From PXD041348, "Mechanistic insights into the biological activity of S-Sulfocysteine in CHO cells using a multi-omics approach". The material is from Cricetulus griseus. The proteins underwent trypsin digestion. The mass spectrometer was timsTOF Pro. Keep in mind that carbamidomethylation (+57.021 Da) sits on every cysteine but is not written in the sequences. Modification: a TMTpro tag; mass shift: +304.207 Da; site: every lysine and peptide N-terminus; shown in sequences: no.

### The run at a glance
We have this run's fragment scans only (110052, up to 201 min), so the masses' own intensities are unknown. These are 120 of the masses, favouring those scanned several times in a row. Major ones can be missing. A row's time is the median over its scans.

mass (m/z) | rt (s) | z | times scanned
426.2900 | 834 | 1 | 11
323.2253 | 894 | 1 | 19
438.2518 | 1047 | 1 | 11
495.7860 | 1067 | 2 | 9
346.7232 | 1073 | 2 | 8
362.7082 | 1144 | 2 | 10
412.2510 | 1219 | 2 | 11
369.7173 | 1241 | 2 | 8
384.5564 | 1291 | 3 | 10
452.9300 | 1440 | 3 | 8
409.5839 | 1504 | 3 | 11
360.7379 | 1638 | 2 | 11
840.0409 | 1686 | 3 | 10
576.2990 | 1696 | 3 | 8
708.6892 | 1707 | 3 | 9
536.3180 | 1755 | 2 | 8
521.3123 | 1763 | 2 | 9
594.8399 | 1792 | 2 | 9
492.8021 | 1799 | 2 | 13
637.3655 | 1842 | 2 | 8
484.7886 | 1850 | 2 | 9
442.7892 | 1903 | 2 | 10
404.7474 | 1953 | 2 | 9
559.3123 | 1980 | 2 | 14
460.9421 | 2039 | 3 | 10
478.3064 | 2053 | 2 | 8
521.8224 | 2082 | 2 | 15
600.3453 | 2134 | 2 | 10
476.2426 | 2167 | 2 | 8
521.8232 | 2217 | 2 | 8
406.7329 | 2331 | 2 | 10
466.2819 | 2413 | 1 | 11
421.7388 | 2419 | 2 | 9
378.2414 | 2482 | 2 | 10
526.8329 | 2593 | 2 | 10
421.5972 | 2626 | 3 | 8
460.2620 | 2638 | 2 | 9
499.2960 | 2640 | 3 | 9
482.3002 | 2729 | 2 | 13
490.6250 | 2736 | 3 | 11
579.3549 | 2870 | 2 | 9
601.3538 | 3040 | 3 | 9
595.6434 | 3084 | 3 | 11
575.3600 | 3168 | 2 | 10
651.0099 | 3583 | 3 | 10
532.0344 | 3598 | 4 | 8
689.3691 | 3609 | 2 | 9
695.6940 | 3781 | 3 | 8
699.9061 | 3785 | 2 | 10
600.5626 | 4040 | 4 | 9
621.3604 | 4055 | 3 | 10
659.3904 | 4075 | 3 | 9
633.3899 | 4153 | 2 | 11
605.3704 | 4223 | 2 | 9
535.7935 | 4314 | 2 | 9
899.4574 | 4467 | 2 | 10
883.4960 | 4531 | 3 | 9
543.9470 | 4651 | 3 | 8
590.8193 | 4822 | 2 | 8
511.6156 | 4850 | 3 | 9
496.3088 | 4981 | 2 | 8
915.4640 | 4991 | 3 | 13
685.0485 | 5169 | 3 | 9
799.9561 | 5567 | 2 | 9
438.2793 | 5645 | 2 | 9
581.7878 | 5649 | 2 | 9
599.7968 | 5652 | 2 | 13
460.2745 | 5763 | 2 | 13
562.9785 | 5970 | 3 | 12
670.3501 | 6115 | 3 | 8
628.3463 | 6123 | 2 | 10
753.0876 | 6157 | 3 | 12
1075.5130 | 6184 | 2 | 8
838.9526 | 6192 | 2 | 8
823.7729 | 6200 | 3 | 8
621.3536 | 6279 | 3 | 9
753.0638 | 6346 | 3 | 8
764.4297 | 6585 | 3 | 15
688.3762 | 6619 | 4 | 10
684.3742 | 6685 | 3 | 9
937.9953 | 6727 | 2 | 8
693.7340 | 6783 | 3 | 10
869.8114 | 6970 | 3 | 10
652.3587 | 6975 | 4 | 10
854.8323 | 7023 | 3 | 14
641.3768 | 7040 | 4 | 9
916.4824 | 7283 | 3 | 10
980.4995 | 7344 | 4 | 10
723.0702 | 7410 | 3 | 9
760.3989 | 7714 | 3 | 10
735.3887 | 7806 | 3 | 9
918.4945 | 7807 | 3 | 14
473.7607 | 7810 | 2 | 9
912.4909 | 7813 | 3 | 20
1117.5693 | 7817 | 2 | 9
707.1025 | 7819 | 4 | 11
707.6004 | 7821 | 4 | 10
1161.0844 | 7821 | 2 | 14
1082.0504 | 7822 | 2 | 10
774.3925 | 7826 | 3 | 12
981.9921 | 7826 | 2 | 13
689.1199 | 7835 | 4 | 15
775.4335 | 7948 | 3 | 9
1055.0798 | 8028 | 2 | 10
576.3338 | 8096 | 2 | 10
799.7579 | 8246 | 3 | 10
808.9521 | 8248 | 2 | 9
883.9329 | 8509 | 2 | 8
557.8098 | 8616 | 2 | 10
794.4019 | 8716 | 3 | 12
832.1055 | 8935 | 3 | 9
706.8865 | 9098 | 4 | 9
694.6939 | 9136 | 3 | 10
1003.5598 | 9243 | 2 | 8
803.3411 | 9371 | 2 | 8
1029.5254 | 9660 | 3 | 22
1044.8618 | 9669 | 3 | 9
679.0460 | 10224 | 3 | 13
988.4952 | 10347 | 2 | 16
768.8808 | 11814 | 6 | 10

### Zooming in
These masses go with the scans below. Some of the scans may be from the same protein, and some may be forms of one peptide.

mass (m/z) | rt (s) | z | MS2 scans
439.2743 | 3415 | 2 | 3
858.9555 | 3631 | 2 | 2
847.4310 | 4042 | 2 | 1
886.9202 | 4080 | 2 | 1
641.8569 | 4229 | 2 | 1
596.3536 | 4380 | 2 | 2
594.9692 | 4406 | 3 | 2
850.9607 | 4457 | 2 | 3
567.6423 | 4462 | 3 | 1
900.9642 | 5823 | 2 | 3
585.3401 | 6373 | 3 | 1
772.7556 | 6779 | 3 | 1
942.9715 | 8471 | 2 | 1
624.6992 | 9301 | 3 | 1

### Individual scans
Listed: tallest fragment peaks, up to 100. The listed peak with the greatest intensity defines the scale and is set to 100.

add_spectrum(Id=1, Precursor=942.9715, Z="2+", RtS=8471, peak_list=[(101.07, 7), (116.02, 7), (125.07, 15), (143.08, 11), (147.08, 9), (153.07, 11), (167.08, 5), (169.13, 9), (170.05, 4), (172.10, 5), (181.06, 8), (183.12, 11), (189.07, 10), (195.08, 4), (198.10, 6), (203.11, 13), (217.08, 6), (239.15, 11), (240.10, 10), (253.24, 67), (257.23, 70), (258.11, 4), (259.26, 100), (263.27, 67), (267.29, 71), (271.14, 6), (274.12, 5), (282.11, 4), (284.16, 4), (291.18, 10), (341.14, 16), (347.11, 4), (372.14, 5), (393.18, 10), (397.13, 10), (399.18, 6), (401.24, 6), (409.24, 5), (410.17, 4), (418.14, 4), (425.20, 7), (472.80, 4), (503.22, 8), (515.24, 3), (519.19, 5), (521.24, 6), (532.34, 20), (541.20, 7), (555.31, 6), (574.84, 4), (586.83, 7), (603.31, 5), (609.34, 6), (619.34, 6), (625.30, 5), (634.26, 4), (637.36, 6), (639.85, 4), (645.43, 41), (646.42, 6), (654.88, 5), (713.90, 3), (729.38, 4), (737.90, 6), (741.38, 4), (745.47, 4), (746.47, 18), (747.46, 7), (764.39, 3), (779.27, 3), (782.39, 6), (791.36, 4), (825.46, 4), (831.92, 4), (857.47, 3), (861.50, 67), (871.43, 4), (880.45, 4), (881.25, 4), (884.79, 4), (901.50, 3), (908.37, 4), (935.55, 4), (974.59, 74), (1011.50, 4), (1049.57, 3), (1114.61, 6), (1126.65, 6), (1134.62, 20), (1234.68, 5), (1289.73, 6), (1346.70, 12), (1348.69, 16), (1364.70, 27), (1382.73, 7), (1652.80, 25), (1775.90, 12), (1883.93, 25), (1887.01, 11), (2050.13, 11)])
Assignments: 101.07 -> immonium Q | 393.18 -> y3+ | 418.14 -> int. EQC | 519.19 -> int. CTEQ | 521.24 -> y4+ | 532.34 -> b2+ | 645.43 -> b3+ | 746.47 -> b4+ | 861.50 -> b5+ | 974.59 -> b6+ | 1134.62 -> b7+ | 1346.70 -> b9-H2O+ | 1364.70 -> b9+ | 1652.80 -> b11+
Sequence: NLITDICTEQCTL - near certain
Protein: Nck-associated protein 1 (Nckap1, A0A8C2MBB1)

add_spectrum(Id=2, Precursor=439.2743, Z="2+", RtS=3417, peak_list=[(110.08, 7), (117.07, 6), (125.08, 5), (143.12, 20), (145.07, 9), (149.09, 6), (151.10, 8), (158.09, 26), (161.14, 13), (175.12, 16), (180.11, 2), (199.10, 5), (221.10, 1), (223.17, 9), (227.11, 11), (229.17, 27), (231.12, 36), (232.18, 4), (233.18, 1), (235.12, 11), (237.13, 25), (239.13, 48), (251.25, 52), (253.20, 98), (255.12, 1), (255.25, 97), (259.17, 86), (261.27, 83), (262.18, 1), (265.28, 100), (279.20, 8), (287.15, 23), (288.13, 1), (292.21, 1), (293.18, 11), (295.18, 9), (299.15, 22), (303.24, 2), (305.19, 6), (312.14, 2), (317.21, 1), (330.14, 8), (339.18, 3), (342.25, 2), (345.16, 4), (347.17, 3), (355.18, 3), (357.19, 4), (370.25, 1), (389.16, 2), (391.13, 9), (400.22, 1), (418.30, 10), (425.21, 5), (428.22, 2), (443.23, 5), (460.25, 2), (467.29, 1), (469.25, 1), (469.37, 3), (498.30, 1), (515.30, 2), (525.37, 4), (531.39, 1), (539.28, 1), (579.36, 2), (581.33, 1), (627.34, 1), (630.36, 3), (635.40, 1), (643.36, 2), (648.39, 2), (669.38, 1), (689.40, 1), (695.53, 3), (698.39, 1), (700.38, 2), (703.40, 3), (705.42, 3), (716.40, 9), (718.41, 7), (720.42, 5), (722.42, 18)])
Assignments: nothing assigned
Sequence: unassigned

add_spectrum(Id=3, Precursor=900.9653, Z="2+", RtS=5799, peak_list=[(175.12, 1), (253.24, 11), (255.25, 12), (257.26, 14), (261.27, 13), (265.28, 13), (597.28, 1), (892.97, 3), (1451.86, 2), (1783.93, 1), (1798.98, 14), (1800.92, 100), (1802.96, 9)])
Assignments: 175.12 -> y1+ | 597.28 -> y4+ | 1800.92 -> prec+
Sequence: SLQQQLSDVCYR - toss-up
Protein: SEC14 domain and spectrin repeat-containing protein 1 (Sestd1, G3HAC7), if the peptide is right

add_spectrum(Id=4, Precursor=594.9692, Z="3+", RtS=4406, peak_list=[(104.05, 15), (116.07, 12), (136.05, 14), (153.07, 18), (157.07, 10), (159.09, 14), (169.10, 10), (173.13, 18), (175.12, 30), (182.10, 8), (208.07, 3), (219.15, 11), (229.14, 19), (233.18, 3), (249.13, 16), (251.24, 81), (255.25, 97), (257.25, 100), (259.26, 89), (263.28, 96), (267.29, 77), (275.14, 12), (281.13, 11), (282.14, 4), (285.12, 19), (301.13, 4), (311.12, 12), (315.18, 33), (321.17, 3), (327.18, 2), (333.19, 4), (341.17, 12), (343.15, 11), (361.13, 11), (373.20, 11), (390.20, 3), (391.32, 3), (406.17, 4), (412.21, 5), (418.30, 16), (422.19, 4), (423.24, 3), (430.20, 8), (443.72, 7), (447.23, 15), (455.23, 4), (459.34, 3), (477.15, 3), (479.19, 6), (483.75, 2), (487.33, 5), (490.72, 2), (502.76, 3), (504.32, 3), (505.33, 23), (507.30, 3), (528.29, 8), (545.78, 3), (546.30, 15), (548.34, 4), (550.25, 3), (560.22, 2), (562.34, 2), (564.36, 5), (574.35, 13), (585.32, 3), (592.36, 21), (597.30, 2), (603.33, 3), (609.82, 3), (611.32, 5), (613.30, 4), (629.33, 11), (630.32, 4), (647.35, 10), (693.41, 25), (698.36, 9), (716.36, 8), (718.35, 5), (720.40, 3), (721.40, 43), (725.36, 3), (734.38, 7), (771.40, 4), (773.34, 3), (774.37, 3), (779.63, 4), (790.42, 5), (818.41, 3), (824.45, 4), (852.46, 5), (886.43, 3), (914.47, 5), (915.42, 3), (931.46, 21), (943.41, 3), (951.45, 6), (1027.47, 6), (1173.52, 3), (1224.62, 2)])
Assignments: nothing assigned
Sequence: no reliable match

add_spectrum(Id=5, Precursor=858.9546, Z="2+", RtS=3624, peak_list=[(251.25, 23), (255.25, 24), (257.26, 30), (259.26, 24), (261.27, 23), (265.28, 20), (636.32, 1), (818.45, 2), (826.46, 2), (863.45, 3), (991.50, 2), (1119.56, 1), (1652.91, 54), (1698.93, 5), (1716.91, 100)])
Assignments: 636.32 -> b3+ | 863.45 -> b5+ | 991.50 -> b7+ | 1119.56 -> b8+ | 1716.91 -> prec+
Sequence: ESDLNGAQM(+15.99)K - very likely
Protein: Lamin-B1 (Lmnb1, A0A8C2QNY5)

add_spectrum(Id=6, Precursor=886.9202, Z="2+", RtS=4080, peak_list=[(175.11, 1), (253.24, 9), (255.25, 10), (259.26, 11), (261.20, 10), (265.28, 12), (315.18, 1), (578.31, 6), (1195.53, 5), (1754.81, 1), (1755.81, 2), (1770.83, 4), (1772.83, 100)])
Assignments: 578.31 -> b3+ | 1195.53 -> y10+ | 1772.83 -> prec+
Sequence: GTDPQYGPNGCFR - toss-up
Protein: Inhibitor of nuclear factor kappa-B kinase subunit beta (Ikbkb, A0A8C2MFN1), if the peptide is right

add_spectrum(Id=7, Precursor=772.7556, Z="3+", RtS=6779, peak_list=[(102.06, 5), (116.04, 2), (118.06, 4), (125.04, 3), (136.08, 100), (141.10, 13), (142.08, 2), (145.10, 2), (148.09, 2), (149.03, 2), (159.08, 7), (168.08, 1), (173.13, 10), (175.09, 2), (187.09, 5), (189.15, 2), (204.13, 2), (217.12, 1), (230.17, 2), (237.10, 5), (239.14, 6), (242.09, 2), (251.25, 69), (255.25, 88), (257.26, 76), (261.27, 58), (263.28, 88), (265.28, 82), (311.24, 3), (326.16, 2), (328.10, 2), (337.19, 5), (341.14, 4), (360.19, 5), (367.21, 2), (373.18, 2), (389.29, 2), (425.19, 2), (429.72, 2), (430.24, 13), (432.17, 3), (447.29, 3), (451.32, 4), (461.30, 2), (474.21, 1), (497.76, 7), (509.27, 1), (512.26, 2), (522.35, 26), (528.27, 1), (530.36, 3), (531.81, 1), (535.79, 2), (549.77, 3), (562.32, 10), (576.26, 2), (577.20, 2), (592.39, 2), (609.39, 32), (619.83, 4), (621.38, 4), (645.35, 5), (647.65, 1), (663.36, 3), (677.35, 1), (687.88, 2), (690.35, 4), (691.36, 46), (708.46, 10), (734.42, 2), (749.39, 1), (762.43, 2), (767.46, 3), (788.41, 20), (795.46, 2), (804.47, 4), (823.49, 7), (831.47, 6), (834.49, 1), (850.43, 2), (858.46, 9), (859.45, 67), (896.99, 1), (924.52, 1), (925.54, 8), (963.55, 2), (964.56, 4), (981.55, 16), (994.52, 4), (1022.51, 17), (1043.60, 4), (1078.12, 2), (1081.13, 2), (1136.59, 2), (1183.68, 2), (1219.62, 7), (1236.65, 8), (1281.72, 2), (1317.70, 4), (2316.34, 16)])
Assignments: 136.08 -> immonium Y | 447.29 -> b2+ | 451.32 -> y1+ | 522.35 -> y2+ | 531.81 -> y8-H2O++ | 562.32 -> b3+ | 609.39 -> y3+ | 663.36 -> a4+ | 691.36 -> b4+ | 708.46 -> y4+ | 788.41 -> b5+ | 823.49 -> y5+ | 859.45 -> b6+ | 924.52 -> y6+ | 963.55 -> y7-H2O+ | 981.55 -> y7+ | 994.52 -> a7+ | 1022.51 -> b7+ | 1236.65 -> b9+ | 1317.70 -> b10-H2O+
Sequence: AADEPAYLTVGTDVSAK - near certain
Protein: AT-rich interactive domain-containing protein 4A (Arid4a, A0A8C2MGA7)

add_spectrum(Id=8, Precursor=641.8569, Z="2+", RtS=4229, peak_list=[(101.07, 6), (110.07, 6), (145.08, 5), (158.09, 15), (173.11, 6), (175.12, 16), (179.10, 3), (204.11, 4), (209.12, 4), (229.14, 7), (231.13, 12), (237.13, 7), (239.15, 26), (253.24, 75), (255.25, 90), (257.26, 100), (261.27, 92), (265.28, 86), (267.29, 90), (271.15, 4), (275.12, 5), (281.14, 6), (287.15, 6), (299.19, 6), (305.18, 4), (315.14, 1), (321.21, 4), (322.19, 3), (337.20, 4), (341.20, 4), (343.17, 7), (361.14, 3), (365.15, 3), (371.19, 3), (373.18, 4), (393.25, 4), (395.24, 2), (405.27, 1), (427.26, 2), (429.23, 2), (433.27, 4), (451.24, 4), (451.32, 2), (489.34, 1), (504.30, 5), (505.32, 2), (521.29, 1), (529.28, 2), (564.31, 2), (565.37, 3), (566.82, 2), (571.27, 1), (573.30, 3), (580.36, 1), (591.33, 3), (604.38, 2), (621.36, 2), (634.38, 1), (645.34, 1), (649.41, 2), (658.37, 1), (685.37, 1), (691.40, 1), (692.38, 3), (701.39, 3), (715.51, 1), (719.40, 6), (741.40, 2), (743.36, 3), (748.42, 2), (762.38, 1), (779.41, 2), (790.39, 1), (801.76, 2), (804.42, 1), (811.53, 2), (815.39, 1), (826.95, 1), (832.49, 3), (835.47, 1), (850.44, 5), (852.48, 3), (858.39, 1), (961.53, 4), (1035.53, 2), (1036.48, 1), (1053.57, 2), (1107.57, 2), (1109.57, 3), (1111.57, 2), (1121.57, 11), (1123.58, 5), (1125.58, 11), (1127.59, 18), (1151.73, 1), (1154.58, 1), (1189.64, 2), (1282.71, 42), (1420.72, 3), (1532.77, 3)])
Assignments: 101.07 -> immonium Q | 158.09 -> y1-NH3+ | 175.12 -> y1+ | 322.19 -> y2+ | 405.27 -> a1+ | 433.27 -> b1+ | 451.24 -> y3+ | 504.30 -> b2+ | 564.31 -> y4+ | 591.33 -> b3+ | 692.38 -> y5+ | 701.39 -> b4-H2O+ | 719.40 -> b4+ | 762.38 -> y6-NH3+ | 779.41 -> y6+ | 832.49 -> b5+ | 850.44 -> y7+ | 961.53 -> b6+ | 1282.71 -> prec+
Sequence: QASQLEFR - very likely
Protein: SEC14 domain and spectrin repeat-containing protein 1 (Sestd1, G3HAC7)

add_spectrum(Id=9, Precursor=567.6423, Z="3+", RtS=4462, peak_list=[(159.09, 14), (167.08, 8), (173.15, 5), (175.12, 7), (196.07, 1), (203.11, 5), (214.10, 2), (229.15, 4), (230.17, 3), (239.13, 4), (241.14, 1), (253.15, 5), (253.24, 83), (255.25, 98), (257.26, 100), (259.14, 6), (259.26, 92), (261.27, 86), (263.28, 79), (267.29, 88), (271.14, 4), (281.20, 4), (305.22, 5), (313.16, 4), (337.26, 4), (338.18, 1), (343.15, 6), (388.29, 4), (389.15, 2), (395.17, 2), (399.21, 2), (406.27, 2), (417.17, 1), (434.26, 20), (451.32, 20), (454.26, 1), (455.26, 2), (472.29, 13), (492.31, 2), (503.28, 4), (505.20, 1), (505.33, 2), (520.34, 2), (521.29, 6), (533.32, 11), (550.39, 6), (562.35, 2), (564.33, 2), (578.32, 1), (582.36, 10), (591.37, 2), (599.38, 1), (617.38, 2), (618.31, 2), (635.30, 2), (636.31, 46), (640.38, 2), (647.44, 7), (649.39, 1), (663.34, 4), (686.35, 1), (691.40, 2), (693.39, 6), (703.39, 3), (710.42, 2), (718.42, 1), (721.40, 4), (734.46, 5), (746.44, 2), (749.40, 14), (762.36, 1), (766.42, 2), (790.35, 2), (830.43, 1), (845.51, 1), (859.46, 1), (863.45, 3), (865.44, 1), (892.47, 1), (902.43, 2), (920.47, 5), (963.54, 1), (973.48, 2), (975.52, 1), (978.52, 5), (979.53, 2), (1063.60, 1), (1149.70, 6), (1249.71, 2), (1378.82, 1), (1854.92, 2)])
Assignments: 305.22 -> tag ion | 406.27 -> a1+ | 434.26 -> b1+ | 451.32 -> y1+ | 503.28 -> b2-H2O+ | 521.29 -> b2+ | 582.36 -> y2+ | 618.31 -> b3-H2O+ | 636.31 -> b3+ | 693.39 -> y3-NH3+ | 710.42 -> y3+ | 721.40 -> a4+ | 749.40 -> b4+ | 863.45 -> b5+ | 892.47 -> a6+ | 920.47 -> b6+ | 973.48 -> b7-H2O+
Sequence: ESDLNGAQMK - very likely
Protein: Lamin-B1 (Lmnb1, A0A8C2QNY5)

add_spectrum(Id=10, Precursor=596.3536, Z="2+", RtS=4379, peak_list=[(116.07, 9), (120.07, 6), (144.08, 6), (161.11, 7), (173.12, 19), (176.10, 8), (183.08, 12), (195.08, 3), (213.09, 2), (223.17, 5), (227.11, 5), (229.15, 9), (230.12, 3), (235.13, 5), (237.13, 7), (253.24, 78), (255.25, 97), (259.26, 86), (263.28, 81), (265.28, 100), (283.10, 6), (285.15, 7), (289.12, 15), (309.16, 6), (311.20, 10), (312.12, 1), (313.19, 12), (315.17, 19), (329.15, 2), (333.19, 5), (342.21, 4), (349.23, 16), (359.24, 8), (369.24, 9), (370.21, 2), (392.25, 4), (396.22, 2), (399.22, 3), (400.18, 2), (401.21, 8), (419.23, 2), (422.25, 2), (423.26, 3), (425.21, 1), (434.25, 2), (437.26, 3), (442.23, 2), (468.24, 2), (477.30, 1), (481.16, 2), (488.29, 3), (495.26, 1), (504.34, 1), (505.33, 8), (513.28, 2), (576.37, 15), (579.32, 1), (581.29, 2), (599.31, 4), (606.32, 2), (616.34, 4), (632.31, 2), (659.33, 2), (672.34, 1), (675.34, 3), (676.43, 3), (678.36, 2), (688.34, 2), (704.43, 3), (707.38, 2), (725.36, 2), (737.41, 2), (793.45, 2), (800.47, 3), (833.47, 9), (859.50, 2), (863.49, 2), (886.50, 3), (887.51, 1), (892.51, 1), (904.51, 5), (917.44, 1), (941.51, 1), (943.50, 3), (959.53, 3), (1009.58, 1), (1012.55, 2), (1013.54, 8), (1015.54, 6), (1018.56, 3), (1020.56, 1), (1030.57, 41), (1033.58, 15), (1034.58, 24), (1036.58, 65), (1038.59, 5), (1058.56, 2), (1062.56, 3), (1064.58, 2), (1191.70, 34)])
Assignments: 342.21 -> y3-NH3+ | 359.24 -> y3+ | 392.25 -> b1+ | 505.33 -> b2+ | 576.37 -> b3+ | 599.31 -> y5-NH3+ | 616.34 -> y5+ | 676.43 -> a4+ | 704.43 -> b4+ | 800.47 -> y7+ | 833.47 -> b5+ | 886.50 -> b6-H2O+ | 904.51 -> b6+ | 1191.70 -> prec+
Sequence: SLAQEALR - very likely
Protein: Nck-associated protein 1 (Nckap1, A0A8C2MBB1)

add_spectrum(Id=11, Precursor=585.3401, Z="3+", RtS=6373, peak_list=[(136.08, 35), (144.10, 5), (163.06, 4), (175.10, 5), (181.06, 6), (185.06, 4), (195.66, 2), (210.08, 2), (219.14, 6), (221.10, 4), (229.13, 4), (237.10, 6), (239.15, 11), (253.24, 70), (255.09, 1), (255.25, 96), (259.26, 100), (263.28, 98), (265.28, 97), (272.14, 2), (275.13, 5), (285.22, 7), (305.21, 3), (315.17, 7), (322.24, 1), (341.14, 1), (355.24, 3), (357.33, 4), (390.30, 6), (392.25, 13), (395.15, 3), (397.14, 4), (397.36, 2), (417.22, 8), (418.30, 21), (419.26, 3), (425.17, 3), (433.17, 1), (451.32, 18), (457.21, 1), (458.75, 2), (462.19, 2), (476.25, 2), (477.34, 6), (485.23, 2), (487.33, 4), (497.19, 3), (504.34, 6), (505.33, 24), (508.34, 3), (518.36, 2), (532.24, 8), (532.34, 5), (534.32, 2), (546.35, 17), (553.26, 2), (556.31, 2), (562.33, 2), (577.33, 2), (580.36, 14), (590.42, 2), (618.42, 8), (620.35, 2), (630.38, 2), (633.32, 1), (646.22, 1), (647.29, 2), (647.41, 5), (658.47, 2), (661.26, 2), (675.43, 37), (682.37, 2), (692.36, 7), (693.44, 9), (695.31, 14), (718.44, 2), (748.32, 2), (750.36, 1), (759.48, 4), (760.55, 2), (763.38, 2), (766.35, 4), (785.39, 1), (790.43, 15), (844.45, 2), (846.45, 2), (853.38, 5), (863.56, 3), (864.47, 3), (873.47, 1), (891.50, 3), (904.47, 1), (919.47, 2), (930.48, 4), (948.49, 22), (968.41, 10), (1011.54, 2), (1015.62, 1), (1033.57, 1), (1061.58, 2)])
Assignments: 390.30 -> a1+ | 418.30 -> b1+ | 451.32 -> y1+ | 518.36 -> a2+ | 546.35 -> b2+ | 580.36 -> y2+ | 647.41 -> a3+ | 675.43 -> y3-H2O+ | 693.44 -> y3+ | 790.43 -> b4+ | 863.56 -> y5+ | 873.47 -> b5-H2O+ | 930.48 -> b6-H2O+ | 948.49 -> b6+ | 1061.58 -> b7+
Sequence: IQEDTGILEK - very likely
Protein: Inhibitor of nuclear factor kappa-B kinase subunit beta (Ikbkb, A0A8C2MFN1)

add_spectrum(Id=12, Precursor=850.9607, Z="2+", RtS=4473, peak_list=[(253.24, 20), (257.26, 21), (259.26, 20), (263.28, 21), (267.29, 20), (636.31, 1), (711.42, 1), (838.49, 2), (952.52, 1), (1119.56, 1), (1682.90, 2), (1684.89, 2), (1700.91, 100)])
Assignments: 636.31 -> b3+ | 952.52 -> y6+ | 1119.56 -> b8+ | 1700.91 -> prec+
Sequence: ESDLNGAQMK - very likely
Protein: Lamin-B1 (Lmnb1, A0A8C2QNY5)

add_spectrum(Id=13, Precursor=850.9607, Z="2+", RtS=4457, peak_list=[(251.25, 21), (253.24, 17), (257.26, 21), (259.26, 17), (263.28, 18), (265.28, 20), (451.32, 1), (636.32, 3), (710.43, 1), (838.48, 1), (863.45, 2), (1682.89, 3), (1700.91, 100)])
The same neutral mass as scan 9, at another charge and at about the same time. Shared peaks include that scan's b3+, b5+, y1+ and y3+.
Assignments: 451.32 -> y1+ | 636.32 -> b3+ | 710.43 -> y3+ | 838.48 -> y5+ | 863.45 -> b5+ | 1700.91 -> prec+
Sequence: ESDLNGAQMK - very likely
Protein: Lamin-B1 (Lmnb1, A0A8C2QNY5)

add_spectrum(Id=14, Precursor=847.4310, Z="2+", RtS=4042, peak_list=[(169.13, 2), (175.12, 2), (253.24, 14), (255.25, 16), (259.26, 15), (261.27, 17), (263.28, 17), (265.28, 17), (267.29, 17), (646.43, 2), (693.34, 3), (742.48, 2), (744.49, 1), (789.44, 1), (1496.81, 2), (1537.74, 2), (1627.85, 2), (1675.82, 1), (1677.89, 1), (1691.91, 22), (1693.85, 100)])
Assignments: 175.12 -> y1+ | 693.34 -> y6+ | 789.44 -> b6+ | 1693.85 -> prec+
Sequence: GPVSGSPDSMNVSR - toss-up
Protein: Inhibitor of nuclear factor kappa-B kinase subunit beta (Ikbkb, A0A8C2MFN1), if the peptide is right

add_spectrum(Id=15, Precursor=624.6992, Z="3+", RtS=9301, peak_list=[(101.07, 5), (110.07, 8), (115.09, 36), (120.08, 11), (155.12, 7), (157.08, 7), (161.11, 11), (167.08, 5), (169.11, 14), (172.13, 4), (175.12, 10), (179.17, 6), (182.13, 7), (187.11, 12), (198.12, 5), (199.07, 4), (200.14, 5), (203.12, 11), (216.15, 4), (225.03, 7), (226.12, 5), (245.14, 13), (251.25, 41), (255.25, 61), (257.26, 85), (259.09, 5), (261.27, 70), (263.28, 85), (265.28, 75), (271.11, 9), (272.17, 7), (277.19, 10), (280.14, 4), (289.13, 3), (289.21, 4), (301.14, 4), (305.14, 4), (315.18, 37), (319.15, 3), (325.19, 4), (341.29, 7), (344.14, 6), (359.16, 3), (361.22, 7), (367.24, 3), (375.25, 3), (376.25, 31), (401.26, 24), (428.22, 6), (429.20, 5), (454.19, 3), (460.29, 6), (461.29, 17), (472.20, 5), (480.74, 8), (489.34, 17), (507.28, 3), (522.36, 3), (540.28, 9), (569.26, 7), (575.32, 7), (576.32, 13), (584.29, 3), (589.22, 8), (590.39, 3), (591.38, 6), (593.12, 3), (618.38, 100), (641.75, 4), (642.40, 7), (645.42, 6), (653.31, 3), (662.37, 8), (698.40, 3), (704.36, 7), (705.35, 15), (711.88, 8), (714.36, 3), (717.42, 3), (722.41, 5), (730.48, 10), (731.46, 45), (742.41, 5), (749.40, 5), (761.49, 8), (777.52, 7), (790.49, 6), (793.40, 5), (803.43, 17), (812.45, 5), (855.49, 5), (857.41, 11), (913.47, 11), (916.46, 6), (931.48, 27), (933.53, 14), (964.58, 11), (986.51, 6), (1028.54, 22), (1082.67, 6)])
Assignments: 101.07 -> immonium Q | 175.12 -> y1+ | 325.19 -> int. PQV | 361.22 -> y3+ | 376.25 -> b1+ | 460.29 -> y4+ | 472.20 -> int. QVED | 489.34 -> b2+ | 569.26 -> int. PQVED | 575.32 -> y5+ | 590.39 -> a3+ | 618.38 -> b3+ | 704.36 -> y6+ | 731.46 -> b4+ | 803.43 -> y7+ | 913.47 -> y8-H2O+ | 931.48 -> y8+ | 1028.54 -> y9+
Sequence: ALELLPQVEDVVSR - near certain
Protein: Inhibitor of nuclear factor kappa-B kinase subunit beta (Ikbkb, A0A8C2MFN1)

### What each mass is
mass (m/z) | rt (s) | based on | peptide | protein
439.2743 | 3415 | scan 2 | not assigned | -
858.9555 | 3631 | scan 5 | ESDLNGAQM(+15.99)K | Lmnb1
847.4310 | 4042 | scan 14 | GPVSGSPDSMNVSR (uncertain) | Ikbkb, if the peptide is right
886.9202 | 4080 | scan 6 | GTDPQYGPNGCFR (uncertain) | Ikbkb, if the peptide is right
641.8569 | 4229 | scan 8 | QASQLEFR | Sestd1
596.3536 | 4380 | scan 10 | SLAQEALR | Nckap1
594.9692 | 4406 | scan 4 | not assigned | -
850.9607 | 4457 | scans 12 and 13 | ESDLNGAQMK | Lmnb1
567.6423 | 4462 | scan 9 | ESDLNGAQMK | Lmnb1
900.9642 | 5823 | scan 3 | SLQQQLSDVCYR (uncertain) | Sestd1, if the peptide is right
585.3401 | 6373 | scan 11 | IQEDTGILEK | Ikbkb
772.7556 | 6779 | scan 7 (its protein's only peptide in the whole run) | AADEPAYLTVGTDVSAK | Arid4a (rests on one peptide)
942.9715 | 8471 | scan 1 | NLITDICTEQCTL | Nckap1
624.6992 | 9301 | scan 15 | ALELLPQVEDVVSR | Ikbkb

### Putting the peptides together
- Scans 1 and 10: 2 peptides of Nck-associated protein 1 (Nckap1, A0A8C2MBB1). These scans cover residues 618-630 and 924-931 of its 1134 residues.
- Scans 11 and 15: 2 peptides of Inhibitor of nuclear factor kappa-B kinase subunit beta (Ikbkb, A0A8C2MFN1). These scans cover residues 340-349 and 622-635 of its 757 residues. Scans 6 and 14 may belong here too.